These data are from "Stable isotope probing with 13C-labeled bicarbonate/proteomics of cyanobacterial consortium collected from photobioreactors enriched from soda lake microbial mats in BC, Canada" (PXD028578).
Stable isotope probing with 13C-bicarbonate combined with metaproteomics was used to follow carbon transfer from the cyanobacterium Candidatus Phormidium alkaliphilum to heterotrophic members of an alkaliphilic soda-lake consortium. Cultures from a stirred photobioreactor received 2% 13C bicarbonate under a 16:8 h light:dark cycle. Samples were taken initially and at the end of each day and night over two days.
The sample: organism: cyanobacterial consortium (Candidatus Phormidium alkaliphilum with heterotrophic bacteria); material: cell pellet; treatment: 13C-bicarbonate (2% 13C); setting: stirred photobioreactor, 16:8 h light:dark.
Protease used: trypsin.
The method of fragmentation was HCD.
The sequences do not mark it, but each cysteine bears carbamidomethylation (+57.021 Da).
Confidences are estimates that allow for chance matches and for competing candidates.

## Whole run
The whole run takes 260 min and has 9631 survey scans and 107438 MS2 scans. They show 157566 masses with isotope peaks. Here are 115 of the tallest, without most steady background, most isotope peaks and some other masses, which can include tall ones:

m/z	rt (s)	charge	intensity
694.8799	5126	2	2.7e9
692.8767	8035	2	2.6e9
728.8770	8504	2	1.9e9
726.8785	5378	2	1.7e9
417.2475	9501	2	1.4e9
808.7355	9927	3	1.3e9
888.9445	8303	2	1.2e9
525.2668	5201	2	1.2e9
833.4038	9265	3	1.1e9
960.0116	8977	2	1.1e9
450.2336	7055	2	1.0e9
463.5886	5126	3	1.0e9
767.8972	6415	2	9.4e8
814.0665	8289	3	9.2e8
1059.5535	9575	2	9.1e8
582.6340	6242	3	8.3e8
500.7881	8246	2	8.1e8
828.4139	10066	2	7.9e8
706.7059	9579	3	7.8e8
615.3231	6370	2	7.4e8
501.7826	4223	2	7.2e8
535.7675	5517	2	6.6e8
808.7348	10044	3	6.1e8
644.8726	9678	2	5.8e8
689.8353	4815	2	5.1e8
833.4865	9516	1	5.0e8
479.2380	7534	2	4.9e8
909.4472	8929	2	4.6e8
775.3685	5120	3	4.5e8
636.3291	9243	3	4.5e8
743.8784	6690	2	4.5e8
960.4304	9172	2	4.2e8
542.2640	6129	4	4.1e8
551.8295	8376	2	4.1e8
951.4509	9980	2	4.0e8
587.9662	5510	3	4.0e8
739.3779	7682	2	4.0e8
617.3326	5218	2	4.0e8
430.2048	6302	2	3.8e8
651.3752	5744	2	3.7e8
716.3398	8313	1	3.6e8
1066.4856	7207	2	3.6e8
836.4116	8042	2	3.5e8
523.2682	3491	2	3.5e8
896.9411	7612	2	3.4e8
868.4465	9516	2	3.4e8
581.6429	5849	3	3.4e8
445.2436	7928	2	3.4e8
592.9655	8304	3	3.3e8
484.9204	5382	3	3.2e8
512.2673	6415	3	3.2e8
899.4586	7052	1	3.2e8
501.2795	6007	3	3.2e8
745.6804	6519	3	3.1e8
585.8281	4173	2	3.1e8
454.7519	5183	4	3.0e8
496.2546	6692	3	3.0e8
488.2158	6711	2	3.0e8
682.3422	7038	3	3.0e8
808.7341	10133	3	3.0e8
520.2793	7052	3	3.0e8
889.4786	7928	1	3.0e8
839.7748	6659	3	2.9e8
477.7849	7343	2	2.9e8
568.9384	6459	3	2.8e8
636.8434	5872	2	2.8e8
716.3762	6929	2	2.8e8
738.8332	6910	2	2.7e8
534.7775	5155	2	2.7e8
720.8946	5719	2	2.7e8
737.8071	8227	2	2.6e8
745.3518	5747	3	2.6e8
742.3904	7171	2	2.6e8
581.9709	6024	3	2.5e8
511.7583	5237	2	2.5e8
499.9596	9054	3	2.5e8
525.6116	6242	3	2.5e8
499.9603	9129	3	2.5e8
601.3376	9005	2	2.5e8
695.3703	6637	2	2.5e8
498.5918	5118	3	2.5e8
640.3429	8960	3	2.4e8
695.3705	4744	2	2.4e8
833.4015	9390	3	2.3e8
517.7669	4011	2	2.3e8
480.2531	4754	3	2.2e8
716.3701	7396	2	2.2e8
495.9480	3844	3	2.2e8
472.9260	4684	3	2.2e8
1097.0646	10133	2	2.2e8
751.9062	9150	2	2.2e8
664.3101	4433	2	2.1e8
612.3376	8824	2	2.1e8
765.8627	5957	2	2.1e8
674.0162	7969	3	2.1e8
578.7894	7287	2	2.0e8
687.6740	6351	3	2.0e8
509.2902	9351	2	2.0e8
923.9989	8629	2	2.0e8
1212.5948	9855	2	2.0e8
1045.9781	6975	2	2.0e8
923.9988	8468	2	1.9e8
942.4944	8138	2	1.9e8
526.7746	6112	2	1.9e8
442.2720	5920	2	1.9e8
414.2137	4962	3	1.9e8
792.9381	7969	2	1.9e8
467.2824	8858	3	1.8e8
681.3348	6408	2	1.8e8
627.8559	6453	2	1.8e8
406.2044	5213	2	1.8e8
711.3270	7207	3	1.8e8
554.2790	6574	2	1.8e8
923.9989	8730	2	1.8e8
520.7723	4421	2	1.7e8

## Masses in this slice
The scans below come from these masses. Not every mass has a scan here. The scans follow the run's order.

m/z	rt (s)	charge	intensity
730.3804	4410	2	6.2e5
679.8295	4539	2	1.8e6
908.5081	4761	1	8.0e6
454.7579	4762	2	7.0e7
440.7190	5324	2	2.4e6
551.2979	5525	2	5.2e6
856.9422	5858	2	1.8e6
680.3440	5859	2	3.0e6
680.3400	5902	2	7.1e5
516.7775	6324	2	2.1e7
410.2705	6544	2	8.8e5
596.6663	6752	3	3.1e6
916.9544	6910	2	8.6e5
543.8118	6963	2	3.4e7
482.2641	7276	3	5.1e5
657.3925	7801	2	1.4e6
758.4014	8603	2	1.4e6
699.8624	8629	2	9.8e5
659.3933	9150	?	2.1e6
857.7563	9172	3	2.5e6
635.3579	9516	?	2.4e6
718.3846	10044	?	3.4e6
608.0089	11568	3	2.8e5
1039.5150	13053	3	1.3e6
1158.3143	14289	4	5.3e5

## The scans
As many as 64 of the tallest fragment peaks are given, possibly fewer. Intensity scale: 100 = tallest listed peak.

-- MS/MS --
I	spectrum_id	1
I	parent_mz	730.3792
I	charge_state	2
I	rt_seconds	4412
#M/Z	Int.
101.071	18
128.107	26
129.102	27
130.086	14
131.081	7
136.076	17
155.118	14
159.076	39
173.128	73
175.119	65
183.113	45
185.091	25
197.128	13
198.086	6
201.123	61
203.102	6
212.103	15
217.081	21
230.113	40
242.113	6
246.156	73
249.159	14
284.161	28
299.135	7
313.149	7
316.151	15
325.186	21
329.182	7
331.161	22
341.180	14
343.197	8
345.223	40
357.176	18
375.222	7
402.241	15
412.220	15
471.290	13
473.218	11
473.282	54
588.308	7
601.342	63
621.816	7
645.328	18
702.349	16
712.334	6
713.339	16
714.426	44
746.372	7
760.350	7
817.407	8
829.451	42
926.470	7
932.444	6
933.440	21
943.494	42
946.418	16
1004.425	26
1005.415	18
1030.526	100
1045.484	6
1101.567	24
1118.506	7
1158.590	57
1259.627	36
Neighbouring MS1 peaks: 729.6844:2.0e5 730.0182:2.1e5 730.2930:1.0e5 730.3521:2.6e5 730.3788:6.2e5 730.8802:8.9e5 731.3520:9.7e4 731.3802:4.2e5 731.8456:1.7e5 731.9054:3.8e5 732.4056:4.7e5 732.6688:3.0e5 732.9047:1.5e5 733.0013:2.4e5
Putative IDs:
- VTTGASNDLQQVAR - firm, 99%
Peaks accounted for:
101.071,imm Q
131.081,int TG-CO
159.076,int TG
173.128,a2
175.119,y1
183.113,b2-H2O
185.091,int TT-H2O
201.123,b2
203.102,int TT
212.103,int TGA-H2O
230.113,int TGA
246.156,y2
284.161,b3-H2O
331.161,int TTGA
341.180,b4-H2O
345.223,y3
357.176,int DLQ
412.220,b5-H2O
473.282,y4
601.342,y5
714.426,y6
829.451,y7
926.470,y8-NH3
943.494,y8
1030.526,y9
1101.567,y10
1158.590,y11
1259.627,y12

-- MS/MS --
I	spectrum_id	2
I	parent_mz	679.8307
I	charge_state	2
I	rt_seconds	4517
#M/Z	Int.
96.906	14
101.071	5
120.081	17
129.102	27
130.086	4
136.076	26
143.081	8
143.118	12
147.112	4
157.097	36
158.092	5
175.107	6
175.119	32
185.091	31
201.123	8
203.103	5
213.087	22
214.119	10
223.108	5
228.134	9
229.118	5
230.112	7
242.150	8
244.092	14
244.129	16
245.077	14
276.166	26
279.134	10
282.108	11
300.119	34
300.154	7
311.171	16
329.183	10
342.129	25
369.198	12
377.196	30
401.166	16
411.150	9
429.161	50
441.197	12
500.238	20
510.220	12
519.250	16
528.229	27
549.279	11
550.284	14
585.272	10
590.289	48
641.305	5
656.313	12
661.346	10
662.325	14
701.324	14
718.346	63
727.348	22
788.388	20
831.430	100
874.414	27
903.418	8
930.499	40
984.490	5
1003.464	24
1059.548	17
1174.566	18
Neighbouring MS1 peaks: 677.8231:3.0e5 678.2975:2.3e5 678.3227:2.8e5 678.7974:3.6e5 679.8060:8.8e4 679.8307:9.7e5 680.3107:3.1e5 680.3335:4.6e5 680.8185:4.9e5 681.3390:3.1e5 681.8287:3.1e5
Putative IDs:
- SPDEVLQANETR - firm, 99%
Peaks accounted for:
101.071,imm Q
157.097,a2
158.092,y1-NH3
175.119,y1
185.091,b2
201.123,int EV-CO
213.087,int PD
229.118,int EV
242.150,int LQ
244.092,int NE
245.077,int DE
276.166,y2
282.108,b3-H2O
300.119,b3
342.129,int PDE
401.166,a4
411.150,b4-H2O
429.161,b4
441.197,int PDEV
500.238,a5
510.220,b5-H2O
519.250,y4
528.229,b5
590.289,y5
701.324,y6-NH3
718.346,y6
831.430,y7
930.499,y8
1059.548,y9
1174.566,y10

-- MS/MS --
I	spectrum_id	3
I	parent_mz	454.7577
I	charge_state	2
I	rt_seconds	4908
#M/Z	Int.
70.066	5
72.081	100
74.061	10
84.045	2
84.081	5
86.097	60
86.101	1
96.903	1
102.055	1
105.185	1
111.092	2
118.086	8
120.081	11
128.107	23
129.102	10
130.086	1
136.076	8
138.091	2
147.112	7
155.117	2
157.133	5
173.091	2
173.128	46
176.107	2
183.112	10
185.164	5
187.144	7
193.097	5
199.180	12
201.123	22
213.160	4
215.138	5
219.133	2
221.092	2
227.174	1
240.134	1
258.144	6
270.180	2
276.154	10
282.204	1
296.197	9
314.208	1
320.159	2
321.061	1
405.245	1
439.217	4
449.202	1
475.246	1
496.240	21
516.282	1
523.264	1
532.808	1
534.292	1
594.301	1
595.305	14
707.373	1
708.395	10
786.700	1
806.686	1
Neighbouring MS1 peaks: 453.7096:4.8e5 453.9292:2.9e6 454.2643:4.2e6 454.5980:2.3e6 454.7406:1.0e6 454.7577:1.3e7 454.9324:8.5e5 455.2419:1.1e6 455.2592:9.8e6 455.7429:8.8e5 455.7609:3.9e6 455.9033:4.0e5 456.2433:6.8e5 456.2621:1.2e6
Putative IDs:
- VTLVGYEK - firm, 99%
Peaks accounted for:
72.081,imm V
74.061,imm T
84.045,imm E-H2O
84.081,imm K-NH3
86.097,imm L/I
102.055,imm E
129.102,y1-H2O
130.086,y1-NH3
136.076,imm Y
147.112,y1
173.128,a2
183.112,b2-H2O
185.164,int LV-CO
187.144,int TL-CO
193.097,int GY-CO
201.123,b2
213.160,int LV
215.138,int TL
221.092,int GY
258.144,y2-H2O
270.180,int LVG
276.154,y2
296.197,b3-H2O
314.208,b3
320.159,int VGY
439.217,y3
449.202,int VGYE
496.240,y4
595.305,y5
708.395,y6

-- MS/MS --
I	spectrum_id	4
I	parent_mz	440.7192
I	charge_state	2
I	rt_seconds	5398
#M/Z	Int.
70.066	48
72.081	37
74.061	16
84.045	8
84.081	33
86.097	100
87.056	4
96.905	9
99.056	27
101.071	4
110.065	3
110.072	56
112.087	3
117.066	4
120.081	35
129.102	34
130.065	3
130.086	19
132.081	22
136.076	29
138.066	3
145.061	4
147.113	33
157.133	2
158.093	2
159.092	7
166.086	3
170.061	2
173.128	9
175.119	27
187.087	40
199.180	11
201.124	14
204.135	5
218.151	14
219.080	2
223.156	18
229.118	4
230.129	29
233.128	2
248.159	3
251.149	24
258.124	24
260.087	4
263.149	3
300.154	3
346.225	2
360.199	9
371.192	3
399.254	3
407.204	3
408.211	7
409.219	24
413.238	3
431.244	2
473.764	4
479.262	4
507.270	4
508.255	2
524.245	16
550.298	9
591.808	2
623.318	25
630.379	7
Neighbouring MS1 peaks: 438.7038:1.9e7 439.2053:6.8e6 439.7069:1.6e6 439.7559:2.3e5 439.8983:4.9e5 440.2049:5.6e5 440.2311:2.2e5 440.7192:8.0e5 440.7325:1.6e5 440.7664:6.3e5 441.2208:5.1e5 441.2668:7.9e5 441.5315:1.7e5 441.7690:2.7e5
Putative IDs:
- AWVDYAR - good, 85%
- something else - speculative, 15%
Peaks accounted for:
72.081,imm V
112.087,imm R-NH3
136.076,imm Y
158.093,y1-NH3
159.092,imm W
175.119,y1
230.129,a2
258.124,b2
409.219,y3
524.245,y4
623.318,y5

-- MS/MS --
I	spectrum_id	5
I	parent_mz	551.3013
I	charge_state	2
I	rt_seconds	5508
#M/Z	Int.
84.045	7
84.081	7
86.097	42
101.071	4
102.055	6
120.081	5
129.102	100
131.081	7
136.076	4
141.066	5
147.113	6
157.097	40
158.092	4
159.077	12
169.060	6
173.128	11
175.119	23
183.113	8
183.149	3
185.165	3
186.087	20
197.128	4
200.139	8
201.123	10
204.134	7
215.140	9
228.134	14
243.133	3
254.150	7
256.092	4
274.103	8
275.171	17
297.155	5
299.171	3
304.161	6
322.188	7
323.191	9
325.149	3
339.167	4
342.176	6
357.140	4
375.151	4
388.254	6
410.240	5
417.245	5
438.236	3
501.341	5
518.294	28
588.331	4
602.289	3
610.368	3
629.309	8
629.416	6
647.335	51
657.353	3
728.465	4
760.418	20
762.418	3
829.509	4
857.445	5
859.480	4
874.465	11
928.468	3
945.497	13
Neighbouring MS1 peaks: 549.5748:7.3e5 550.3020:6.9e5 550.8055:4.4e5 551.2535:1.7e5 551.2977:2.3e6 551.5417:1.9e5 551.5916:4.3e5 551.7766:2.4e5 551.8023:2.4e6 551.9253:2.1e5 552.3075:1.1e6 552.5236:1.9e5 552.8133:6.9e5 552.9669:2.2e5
Putative IDs:
- GVANIETLER - firm, 99%
Peaks accounted for:
84.045,imm E-H2O
86.097,imm L/I
102.055,imm E
129.102,a2
157.097,b2
158.092,y1-NH3
175.119,y1
186.087,int AN
197.128,int TL-H2O
200.139,a3
215.140,int TL
228.134,b3
243.133,int IE
299.171,int ANI
304.161,y2
325.149,b4-NH3
342.176,b4
417.245,y3
438.236,b5-NH3
518.294,y4
647.335,y5
760.418,y6
874.465,y7
928.468,y8-NH3
945.497,y8

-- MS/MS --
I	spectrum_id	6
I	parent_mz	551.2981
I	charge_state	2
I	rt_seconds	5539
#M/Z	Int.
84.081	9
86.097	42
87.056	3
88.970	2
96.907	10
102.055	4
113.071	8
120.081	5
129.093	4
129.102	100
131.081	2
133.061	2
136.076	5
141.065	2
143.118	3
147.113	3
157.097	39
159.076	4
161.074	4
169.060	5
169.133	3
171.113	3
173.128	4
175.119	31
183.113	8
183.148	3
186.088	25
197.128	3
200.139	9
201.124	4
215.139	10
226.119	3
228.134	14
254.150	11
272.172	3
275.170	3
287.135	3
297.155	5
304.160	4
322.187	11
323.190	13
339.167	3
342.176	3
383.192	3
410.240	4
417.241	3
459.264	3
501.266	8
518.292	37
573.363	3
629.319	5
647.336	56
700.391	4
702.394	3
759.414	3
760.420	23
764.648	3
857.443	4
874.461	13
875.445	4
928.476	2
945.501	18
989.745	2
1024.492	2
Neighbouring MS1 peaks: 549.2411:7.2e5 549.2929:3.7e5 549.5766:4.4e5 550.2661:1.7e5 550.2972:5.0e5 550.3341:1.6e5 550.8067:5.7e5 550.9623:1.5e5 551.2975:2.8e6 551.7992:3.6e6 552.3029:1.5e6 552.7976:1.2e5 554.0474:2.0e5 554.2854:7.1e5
Same precursor as scan 5. Recurring here: scan 5's y1, y2, y3, y4, y5, y6, y7 and y8.
Putative IDs:
- GVANIETLER - firm, 99%
Peaks accounted for:
86.097,imm L/I
87.056,imm N
102.055,imm E
129.102,a2
143.118,int VA-CO
157.097,b2
171.113,int VA
175.119,y1
186.088,int AN
197.128,int TL-H2O
200.139,a3
215.139,int TL
228.134,b3
287.135,y2-NH3
304.160,y2
342.176,b4
417.241,y3
501.266,y4-NH3
518.292,y4
629.319,y5-H2O
647.336,y5
760.420,y6
857.443,y7-NH3
874.461,y7
928.476,y8-NH3
945.501,y8

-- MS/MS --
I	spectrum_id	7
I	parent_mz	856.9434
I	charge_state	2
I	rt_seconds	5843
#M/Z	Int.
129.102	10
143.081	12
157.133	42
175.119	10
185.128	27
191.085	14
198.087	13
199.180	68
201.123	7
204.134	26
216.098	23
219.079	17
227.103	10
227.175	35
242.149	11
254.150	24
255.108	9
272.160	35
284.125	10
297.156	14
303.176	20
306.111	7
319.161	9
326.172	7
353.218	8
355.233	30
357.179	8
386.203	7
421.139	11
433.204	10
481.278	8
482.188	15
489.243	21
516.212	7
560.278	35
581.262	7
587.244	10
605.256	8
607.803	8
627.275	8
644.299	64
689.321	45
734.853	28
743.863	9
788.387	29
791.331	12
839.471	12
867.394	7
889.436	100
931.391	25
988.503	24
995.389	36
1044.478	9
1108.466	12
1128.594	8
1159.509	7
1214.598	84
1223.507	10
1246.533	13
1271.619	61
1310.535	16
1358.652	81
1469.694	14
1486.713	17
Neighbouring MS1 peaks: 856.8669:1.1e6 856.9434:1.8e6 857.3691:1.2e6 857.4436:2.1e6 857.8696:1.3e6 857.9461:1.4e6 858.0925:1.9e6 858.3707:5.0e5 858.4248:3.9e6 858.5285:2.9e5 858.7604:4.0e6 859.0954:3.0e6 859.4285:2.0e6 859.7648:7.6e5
Putative IDs:
- LIQSGPEVTVEAGEQR - firm, 99%
Peaks accounted for:
175.119,y1
198.087,int QS-H2O
199.180,a2
201.123,int VT
216.098,int QS
227.103,int PE
227.175,b2
242.149,int IQ
284.125,int GPE
303.176,y2
326.172,int PEV
355.233,b3
357.179,int VEAG
386.203,int IQSG
481.278,b5-H2O
489.243,y4
560.278,y5
607.803,y11++
689.321,y6
734.853,y14-H2O++
743.863,y14++
788.387,y7
889.436,y8
988.503,y9
1214.598,y11
1271.619,y12
1358.652,y13
1469.694,y14-NH3
1486.713,y14
Probable second peptide in the scan: AISMSDLGM(ox)M(ox)PNNDGK [z=2] - b2 185.128, y2 204.134, b3 272.160, y3 319.161, y4 433.204, b6 605.256, y6 644.299, y7 791.331, y9 995.389, y11 1223.507, y12 1310.535

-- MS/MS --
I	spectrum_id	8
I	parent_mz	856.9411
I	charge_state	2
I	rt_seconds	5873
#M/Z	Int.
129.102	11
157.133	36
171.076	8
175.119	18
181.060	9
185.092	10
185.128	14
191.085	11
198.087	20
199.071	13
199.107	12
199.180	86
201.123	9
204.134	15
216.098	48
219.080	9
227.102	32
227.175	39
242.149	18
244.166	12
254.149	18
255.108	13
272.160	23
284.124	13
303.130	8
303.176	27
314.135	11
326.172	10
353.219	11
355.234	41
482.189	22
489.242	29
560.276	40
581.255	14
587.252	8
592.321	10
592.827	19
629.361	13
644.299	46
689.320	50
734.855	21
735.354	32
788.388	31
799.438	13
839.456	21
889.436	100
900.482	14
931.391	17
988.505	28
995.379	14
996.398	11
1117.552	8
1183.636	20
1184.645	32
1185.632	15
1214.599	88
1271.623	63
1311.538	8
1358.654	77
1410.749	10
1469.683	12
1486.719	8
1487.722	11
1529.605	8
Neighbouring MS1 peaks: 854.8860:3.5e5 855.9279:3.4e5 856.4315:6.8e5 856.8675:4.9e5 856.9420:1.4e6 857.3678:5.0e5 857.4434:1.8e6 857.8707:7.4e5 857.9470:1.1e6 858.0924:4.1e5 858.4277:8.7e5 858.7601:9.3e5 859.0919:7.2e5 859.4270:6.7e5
Same precursor as scan 7 and at about the same time. Shared peaks include scan 7's y6, y7, y8, y9, y11, y12, y13 and y14.
Putative IDs:
- LIQSGPEVTVEAGEQR - firm, 99%
Peaks accounted for:
175.119,y1
198.087,int QS-H2O
199.107,int PE-CO
199.180,a2
201.123,int VT
216.098,int QS
227.102,int PE
227.175,b2
242.149,int IQ
284.124,int GPE
303.176,y2
326.172,int PEV
355.234,b3
489.242,y4
560.276,y5
689.320,y6
734.855,y14-H2O++
735.354,y14-H2O++ isotope
788.388,y7
889.436,y8
988.505,y9
1117.552,y10
1214.599,y11
1271.623,y12
1358.654,y13
1469.683,y14-NH3
1486.719,y14
1487.722,y14 isotope

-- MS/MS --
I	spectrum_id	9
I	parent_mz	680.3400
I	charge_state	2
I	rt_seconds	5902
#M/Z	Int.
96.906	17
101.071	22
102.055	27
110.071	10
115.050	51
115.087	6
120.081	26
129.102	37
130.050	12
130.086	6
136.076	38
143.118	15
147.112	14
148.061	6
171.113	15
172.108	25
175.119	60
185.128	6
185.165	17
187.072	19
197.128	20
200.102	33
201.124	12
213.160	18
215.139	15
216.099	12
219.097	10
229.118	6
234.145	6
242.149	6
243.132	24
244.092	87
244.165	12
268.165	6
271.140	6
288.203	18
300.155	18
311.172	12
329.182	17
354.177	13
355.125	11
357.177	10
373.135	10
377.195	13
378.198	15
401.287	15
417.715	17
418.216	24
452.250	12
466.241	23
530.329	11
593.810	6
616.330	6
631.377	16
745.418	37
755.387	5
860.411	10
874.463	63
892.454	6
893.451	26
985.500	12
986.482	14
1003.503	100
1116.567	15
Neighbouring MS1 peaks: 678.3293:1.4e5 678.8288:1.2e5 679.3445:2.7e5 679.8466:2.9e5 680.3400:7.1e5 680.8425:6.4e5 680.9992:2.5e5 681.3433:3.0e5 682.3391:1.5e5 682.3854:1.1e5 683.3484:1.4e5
Putative IDs:
- GGEIEENTEILR - firm, 99%
Peaks accounted for:
102.055,imm E
115.050,b2
175.119,y1
187.072,int GE
215.139,int EI-CO
216.099,a3
243.132,int EI
244.092,b3
288.203,y2
300.155,int GEI
329.182,a4
355.125,int EEN-H2O
357.177,b4
373.135,int EEN
401.287,y3
530.329,y4
631.377,y5
745.418,y6
874.463,y7
985.500,y8-H2O
986.482,y8-NH3
1003.503,y8

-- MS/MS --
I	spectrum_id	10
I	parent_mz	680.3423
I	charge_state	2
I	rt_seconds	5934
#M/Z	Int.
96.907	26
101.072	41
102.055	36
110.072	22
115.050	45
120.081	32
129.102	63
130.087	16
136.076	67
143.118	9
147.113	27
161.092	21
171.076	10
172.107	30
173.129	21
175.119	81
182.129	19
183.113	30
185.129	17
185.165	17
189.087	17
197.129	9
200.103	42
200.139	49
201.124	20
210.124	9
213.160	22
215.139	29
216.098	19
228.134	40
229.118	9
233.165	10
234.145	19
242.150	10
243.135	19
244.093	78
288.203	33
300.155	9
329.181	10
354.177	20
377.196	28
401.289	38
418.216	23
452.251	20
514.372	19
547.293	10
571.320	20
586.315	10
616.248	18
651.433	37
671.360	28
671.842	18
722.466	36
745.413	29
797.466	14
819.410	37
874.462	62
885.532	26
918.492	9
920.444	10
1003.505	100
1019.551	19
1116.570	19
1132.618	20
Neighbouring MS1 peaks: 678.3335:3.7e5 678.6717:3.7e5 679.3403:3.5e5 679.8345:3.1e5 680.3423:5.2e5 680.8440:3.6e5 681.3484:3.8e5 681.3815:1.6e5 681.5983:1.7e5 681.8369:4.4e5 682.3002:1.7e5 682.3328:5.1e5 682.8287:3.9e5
Same precursor as scan 9. The peaks in common include scan 9's b2, b3, y1, y2, y3, y6, y7 and y8.
Putative IDs:
- GGEIEENTEILR - firm, 99%
Peaks accounted for:
102.055,imm E
115.050,b2
175.119,y1
216.098,a3
244.093,b3
288.203,y2
300.155,int GEI
401.289,y3
745.413,y6
874.462,y7
1003.505,y8

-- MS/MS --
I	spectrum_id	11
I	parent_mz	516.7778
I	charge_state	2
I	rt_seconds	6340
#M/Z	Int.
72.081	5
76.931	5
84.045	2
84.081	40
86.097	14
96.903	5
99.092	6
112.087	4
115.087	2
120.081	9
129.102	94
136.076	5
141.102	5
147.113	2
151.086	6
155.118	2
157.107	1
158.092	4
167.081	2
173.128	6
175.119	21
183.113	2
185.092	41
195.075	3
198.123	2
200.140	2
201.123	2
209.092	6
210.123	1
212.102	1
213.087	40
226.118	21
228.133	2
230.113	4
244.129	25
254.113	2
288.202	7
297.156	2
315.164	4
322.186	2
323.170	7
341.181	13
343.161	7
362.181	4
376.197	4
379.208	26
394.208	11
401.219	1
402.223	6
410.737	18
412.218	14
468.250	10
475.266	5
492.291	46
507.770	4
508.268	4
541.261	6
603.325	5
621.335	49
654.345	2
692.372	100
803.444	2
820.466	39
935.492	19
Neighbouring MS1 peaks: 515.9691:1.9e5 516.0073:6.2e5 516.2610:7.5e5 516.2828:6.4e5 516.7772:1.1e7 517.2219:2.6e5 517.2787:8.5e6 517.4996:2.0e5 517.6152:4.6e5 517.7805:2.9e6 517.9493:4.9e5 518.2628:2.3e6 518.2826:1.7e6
Putative IDs:
- PDKAELGFR - firm, 99%
Peaks accounted for:
84.045,imm E-H2O
84.081,imm K-NH3
86.097,imm L/I
112.087,imm R-NH3
120.081,imm F
157.107,y1-H2O
158.092,y1-NH3
175.119,y1
185.092,a2
195.075,b2-H2O
200.140,int KA
213.087,b2
244.129,int DK
315.164,int DKA
322.186,y2
323.170,b3-H2O
341.181,b3
362.181,y3-NH3
379.208,y3
394.208,b4-H2O
402.223,y7-NH3++
410.737,y7++
412.218,b4
468.250,y8++
475.266,y4-NH3
492.291,y4
507.770,p-H2O++
508.268,p-NH3++
541.261,b5
603.325,y5-H2O
621.335,y5
654.345,b6
692.372,y6
803.444,y7-NH3
820.466,y7
935.492,y8

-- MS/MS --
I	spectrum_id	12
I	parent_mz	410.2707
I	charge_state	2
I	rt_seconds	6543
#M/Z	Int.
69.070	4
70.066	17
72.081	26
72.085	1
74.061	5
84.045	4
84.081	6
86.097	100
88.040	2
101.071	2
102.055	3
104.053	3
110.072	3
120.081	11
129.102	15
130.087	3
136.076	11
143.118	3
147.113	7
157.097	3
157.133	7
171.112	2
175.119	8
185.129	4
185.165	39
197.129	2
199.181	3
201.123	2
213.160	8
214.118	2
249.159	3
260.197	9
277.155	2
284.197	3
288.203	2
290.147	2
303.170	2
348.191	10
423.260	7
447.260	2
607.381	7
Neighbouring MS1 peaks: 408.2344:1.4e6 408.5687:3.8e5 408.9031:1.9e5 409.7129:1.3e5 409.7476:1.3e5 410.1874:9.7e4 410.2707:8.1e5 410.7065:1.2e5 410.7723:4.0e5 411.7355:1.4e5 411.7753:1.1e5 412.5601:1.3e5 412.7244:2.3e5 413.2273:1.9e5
Putative IDs:
- ALVIYLK - tentative, 50%
- something else - tentative, 50%
Peaks accounted for:
72.081,imm V
84.081,imm K-NH3
86.097,imm L/I
129.102,y1-H2O
130.087,y1-NH3
136.076,imm Y
147.113,y1
157.133,a2
185.129,b2
185.165,int LV-CO
213.160,int LV
249.159,int IY-CO
260.197,y2
277.155,int IY
284.197,b3
423.260,y3

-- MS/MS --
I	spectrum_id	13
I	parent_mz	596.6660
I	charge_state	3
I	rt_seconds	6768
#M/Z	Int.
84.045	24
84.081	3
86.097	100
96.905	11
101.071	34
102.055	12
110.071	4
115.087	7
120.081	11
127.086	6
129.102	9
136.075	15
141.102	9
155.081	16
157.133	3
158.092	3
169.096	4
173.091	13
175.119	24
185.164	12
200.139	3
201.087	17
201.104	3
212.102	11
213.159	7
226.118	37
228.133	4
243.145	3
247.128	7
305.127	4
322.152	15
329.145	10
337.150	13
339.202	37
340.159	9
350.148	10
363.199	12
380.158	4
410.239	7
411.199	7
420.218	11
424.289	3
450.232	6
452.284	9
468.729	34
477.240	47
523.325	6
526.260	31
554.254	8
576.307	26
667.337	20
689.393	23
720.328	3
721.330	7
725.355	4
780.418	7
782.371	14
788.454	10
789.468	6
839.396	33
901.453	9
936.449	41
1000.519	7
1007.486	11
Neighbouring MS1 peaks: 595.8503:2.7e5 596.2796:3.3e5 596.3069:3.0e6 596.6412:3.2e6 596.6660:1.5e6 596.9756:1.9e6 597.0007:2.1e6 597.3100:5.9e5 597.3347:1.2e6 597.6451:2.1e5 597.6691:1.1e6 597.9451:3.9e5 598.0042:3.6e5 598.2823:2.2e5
Putative IDs:
- LSKTDINEVVLVGGSTR - firm, 99%
Peaks accounted for:
84.045,imm E-H2O
84.081,imm K-NH3
86.097,imm L/I
102.055,imm E
158.092,y1-NH3
175.119,y1
363.199,y3
420.218,y4
477.240,y5
576.307,y6
689.393,y7
788.454,y8
901.453,b8
1000.519,b9

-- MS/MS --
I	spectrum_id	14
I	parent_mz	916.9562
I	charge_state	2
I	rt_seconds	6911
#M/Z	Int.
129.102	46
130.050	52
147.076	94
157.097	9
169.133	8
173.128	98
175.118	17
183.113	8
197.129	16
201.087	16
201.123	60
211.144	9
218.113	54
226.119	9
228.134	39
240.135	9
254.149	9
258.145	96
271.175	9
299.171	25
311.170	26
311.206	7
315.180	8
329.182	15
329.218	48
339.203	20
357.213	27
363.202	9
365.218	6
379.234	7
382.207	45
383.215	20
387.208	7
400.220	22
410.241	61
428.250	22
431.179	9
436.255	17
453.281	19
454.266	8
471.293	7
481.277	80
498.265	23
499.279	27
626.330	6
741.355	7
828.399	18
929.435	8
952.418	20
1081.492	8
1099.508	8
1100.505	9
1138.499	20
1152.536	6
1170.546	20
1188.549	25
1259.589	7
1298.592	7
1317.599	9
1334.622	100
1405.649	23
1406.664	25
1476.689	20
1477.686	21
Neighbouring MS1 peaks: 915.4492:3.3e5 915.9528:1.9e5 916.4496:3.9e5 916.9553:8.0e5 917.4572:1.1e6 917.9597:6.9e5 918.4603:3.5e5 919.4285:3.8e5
Putative IDs: unidentified

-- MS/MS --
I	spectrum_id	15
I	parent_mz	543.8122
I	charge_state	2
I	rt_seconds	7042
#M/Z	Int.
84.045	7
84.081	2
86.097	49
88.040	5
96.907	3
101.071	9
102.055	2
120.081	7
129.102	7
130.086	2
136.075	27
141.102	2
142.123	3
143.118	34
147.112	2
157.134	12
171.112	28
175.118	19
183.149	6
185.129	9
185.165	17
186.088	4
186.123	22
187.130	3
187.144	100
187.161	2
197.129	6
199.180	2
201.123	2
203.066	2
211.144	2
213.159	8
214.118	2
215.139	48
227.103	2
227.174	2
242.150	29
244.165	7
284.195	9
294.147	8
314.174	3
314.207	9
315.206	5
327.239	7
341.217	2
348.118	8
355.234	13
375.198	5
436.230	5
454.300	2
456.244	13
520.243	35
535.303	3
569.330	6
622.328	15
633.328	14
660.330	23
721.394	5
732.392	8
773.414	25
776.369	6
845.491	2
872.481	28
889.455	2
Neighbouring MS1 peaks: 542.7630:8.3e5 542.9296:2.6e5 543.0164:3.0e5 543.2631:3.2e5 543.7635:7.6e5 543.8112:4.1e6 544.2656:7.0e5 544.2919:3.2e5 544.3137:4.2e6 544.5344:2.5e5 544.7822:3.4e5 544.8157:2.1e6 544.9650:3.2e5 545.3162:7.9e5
Putative IDs:
- AVALVIPEM(ox)K - good, 90%
Peaks accounted for:
84.045,imm E-H2O
84.081,imm K-NH3
86.097,imm L/I
102.055,imm E
129.102,y1-H2O
130.086,y1-NH3
143.118,a2
147.112,y1
171.112,b2
242.150,b3
284.195,int VAL
294.147,y2
327.239,a4
355.234,b4
454.300,b5
456.244,y4-CH4SO
520.243,y4
535.303,p-NH3++
569.330,y5-CH4SO
633.328,y5
732.392,y6
845.491,y7

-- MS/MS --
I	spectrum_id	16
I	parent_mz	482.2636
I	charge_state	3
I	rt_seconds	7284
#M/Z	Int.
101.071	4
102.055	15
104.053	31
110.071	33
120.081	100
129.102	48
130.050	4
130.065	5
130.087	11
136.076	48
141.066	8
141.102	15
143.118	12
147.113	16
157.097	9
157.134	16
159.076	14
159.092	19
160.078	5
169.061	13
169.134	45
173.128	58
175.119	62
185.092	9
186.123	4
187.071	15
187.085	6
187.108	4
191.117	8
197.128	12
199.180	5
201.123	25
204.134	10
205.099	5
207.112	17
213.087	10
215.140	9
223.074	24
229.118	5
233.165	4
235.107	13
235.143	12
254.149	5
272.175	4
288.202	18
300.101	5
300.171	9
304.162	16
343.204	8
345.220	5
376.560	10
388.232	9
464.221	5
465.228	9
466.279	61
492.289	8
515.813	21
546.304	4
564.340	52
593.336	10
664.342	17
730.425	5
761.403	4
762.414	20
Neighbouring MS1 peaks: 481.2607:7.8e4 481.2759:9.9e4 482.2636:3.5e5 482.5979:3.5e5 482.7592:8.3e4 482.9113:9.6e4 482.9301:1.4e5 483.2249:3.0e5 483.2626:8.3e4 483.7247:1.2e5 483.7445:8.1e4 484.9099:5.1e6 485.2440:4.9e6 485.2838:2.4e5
Putative IDs:
- EGMPVGVMVTLRR - good, 95%
Peaks accounted for:
102.055,a1
104.053,imm M
159.076,a2
169.061,b2-H2O
175.119,y1
187.071,b2
254.149,int PVG
300.101,b3-H2O
376.560,y10+++
388.232,y6++
466.279,y8++
515.813,y9++
564.340,y10++

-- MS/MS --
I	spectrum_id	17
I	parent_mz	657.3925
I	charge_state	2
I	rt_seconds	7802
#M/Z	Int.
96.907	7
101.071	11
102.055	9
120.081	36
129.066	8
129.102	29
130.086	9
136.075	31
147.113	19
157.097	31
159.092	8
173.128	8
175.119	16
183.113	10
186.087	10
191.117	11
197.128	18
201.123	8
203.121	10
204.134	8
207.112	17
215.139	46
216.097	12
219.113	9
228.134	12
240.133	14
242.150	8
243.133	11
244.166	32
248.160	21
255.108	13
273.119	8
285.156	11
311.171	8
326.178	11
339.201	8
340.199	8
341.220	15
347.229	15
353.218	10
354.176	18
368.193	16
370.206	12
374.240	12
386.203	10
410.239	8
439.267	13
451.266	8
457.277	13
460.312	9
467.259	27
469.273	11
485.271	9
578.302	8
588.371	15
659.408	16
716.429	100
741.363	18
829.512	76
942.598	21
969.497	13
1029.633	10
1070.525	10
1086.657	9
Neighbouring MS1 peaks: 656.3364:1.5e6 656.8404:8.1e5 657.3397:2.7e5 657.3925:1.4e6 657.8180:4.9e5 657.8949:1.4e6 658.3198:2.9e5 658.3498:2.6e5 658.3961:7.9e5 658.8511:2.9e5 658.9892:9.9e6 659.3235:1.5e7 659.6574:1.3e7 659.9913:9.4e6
Putative IDs:
- VGAGSIIGAGALVTK - firm, 99%
Peaks accounted for:
101.071,int GA-CO
129.066,int GA
129.102,a2
130.086,y1-NH3
147.113,y1
157.097,b2
173.128,int SI-CO
183.113,int SI-H2O
186.087,int GAG
201.123,int SI
216.097,int AGS
228.134,b3
242.150,int IGA
248.160,y2
273.119,int GAGS
285.156,b4
341.220,int GALV
347.229,y3
354.176,b5-H2O
457.277,a6
460.312,y4
467.259,b6-H2O
485.271,b6
588.371,y6
659.408,y7
716.429,y8
829.512,y9
942.598,y10
1029.633,y11
1086.657,y12

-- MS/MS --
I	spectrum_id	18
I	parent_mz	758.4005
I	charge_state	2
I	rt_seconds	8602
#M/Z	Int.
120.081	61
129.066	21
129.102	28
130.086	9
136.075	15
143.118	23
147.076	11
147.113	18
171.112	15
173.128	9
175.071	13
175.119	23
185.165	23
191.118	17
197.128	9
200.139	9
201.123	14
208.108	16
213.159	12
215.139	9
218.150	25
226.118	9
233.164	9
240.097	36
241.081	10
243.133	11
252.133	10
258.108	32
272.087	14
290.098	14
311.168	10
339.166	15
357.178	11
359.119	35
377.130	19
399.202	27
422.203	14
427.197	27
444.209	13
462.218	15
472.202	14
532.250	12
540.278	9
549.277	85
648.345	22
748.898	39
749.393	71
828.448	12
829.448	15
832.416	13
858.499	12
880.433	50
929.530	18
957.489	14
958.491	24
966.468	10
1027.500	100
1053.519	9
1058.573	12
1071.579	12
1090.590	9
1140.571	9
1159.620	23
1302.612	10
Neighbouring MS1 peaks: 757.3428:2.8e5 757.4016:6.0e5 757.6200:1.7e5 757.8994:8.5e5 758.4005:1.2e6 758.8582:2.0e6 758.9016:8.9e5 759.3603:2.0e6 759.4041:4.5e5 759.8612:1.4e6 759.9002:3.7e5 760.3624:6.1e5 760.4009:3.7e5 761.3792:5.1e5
Putative IDs:
- EQVTEADIAEIVAK - firm, 99%
Peaks accounted for:
129.102,y1-H2O
130.086,y1-NH3
147.113,y1
200.139,y2-H2O
201.123,y2-NH3
218.150,y2
240.097,b2-H2O
241.081,b2-NH3
258.108,b2
339.166,b3-H2O
357.178,b3
749.393,p-H2O++
858.499,y8
929.530,y9
1058.573,y10
1159.620,y11
Probable second peptide in the scan: SSDSIFMTVPYNR [z=2] - b2 175.071, y1 175.119, b3 290.098, b4 377.130, y4 549.277, y5 648.345, y7 880.433, y8 1027.500

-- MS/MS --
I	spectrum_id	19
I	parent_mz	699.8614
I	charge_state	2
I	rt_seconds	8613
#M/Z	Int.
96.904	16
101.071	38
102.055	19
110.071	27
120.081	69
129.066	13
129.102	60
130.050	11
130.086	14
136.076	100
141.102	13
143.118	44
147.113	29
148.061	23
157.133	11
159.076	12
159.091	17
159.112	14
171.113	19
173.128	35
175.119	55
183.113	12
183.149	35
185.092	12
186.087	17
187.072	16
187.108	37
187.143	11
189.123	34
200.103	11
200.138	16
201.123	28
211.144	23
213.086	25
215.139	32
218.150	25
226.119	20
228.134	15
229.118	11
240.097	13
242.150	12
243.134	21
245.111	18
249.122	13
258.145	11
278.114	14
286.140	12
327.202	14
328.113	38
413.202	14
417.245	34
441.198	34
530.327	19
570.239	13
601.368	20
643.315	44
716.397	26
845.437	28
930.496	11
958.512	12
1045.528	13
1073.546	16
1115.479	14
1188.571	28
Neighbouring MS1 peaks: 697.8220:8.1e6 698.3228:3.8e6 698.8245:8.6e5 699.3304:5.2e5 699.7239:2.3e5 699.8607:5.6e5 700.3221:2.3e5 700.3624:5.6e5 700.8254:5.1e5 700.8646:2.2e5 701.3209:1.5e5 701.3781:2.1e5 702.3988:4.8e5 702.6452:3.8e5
Putative IDs:
- LPDDLEDAIAQAK - firm, 99%
Peaks accounted for:
101.071,imm Q
102.055,imm E
129.102,y1-H2O
130.086,y1-NH3
147.113,y1
183.149,a2
200.138,y2-H2O
201.123,y2-NH3
211.144,b2
218.150,y2
328.113,int PDD
413.202,a4
417.245,y4
441.198,b4
530.327,y5
570.239,int PDDLE
601.368,y6
643.315,y12++
716.397,y7
845.437,y8
958.512,y9
1073.546,y10
1188.571,y11

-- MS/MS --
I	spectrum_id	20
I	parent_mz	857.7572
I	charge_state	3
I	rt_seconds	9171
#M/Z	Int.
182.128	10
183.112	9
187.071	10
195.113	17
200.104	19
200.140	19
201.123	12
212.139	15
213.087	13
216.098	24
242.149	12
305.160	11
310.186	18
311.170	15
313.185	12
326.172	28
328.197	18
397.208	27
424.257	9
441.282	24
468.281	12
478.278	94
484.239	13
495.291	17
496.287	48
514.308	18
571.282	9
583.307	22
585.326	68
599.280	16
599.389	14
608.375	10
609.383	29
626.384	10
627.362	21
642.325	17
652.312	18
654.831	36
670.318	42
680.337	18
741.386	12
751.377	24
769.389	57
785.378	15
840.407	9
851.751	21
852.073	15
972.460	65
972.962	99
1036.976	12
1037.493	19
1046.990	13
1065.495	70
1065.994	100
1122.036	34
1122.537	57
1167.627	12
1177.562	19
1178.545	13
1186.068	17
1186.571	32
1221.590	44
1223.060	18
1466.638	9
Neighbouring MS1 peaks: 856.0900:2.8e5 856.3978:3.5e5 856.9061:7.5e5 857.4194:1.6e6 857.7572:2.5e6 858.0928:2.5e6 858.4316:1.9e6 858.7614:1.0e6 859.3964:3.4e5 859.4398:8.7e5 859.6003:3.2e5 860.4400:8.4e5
Putative IDs: no peptide assigned

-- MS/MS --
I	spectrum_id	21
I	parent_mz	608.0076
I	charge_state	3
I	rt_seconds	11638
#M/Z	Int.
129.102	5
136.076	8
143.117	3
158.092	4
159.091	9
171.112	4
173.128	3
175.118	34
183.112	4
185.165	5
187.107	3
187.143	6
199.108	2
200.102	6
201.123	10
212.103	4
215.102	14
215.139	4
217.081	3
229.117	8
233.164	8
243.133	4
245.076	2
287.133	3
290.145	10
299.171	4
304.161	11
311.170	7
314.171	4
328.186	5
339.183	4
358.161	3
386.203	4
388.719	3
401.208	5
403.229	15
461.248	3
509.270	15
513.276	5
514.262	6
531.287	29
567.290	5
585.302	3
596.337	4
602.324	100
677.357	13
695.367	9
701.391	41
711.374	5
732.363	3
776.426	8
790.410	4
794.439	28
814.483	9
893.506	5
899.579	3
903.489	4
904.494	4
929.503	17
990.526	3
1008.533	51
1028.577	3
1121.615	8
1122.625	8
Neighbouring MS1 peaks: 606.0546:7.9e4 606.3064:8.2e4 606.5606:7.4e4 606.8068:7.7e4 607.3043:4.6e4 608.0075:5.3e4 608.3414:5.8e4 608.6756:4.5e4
Putative IDs:
- VPTPNVSVVDLVAQVER - good, 95%
Peaks accounted for:
143.117,int VA-CO
158.092,y1-NH3
171.112,int VA
175.118,y1
187.107,int VS
199.108,int PT
200.102,int AQ
201.123,int DL-CO
212.103,int PN
215.102,int VD
229.117,int DL
287.133,y2-NH3
299.171,int VAQ
304.161,y2
311.170,int PNV
314.171,int VVD
328.186,int VDL
386.203,y3-NH3
403.229,y3
509.270,b5
513.276,y4-H2O
514.262,y4-NH3
531.287,y4
585.302,y5-NH3
596.337,int PNVSVV
602.324,y5
677.357,b7-H2O
695.367,b7
701.391,y6
776.426,b8-H2O
794.439,b8
814.483,y7
893.506,b9
929.503,y8
990.526,b10-H2O
1008.533,b10
1028.577,y9
1121.615,b11
1122.625,b11 isotope

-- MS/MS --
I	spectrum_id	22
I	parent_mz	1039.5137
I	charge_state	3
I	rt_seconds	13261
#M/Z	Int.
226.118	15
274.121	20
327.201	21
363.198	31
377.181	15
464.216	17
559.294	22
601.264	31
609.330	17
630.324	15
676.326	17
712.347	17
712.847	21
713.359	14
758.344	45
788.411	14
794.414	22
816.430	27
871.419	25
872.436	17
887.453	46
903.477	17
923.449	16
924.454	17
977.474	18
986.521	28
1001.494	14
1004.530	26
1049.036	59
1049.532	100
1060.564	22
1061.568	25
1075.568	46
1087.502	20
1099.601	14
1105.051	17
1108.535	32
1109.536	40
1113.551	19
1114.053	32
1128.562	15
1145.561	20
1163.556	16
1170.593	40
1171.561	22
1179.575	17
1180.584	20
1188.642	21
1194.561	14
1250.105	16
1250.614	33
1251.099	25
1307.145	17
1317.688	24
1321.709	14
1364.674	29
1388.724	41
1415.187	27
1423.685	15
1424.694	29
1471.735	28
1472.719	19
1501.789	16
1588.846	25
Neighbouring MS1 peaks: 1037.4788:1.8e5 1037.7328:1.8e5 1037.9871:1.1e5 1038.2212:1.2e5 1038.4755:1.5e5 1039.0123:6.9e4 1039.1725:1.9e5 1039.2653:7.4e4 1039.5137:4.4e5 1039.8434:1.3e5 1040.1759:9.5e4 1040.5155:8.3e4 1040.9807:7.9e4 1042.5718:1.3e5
Putative IDs:
- VDEPTLQMTFLVNDSPFAGQEGQFVTSR as its M+3 isotope - fair, 80%
- VDEPTLQMTFLVN(deam)DSPFAGQEGQFVTSR as its M+2 isotope - speculative, 5%
- something else - speculative, 15%
Deamidation and a 13C precursor both add about 1 Da.
Peaks accounted for, assuming the first:
363.198,y3
609.330,y5
712.347,y13++
712.847,y13++ isotope
794.414,y7
923.449,y8
924.454,y8 isotope
1108.535,y10
1109.536,y10 isotope
1179.575,y11
1180.584,y11 isotope
1423.685,y13
1424.694,y13 isotope
1471.735,b13-NH3

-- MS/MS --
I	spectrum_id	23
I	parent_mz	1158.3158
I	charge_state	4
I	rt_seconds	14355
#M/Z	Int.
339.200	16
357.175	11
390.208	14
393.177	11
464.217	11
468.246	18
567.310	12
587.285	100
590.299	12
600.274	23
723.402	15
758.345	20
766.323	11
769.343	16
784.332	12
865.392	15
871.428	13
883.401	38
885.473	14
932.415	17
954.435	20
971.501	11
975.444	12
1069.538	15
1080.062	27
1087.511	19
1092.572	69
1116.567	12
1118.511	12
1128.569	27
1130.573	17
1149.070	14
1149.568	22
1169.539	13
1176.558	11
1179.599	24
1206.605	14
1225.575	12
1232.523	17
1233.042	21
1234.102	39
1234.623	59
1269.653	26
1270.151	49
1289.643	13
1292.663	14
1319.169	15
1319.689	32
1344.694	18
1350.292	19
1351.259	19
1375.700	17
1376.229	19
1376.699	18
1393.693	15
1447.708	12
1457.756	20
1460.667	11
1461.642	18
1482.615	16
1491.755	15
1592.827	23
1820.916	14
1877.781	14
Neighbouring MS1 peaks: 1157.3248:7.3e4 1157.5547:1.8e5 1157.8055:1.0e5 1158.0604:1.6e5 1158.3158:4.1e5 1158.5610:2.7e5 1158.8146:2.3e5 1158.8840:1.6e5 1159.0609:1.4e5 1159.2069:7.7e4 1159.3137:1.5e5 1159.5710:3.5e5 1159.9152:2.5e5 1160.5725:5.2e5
Putative IDs: unknown

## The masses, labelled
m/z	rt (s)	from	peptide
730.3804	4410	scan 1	VTTGASNDLQQVAR
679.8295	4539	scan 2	SPDEVLQANETR
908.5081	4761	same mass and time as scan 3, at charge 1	VTLVGYEK
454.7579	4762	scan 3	VTLVGYEK
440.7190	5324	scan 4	AWVDYAR
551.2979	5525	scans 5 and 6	GVANIETLER
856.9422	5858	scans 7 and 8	LIQSGPEVTVEAGEQR
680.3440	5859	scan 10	GGEIEENTEILR
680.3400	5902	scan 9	GGEIEENTEILR
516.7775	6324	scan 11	PDKAELGFR
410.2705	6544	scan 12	ALVIYLK (only a guess)
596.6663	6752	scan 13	LSKTDINEVVLVGGSTR
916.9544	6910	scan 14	not assigned
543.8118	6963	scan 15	AVALVIPEM(ox)K
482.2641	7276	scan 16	EGMPVGVMVTLRR
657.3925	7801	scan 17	VGAGSIIGAGALVTK
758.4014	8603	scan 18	EQVTEADIAEIVAK
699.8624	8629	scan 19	LPDDLEDAIAQAK
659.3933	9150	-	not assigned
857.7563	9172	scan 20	not assigned
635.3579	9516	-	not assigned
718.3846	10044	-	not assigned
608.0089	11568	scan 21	VPTPNVSVVDLVAQVER
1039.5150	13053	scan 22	VDEPTLQMTFLVNDSPFAGQEGQFVTSR as its M+3 isotope (uncertain)
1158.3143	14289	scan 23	not assigned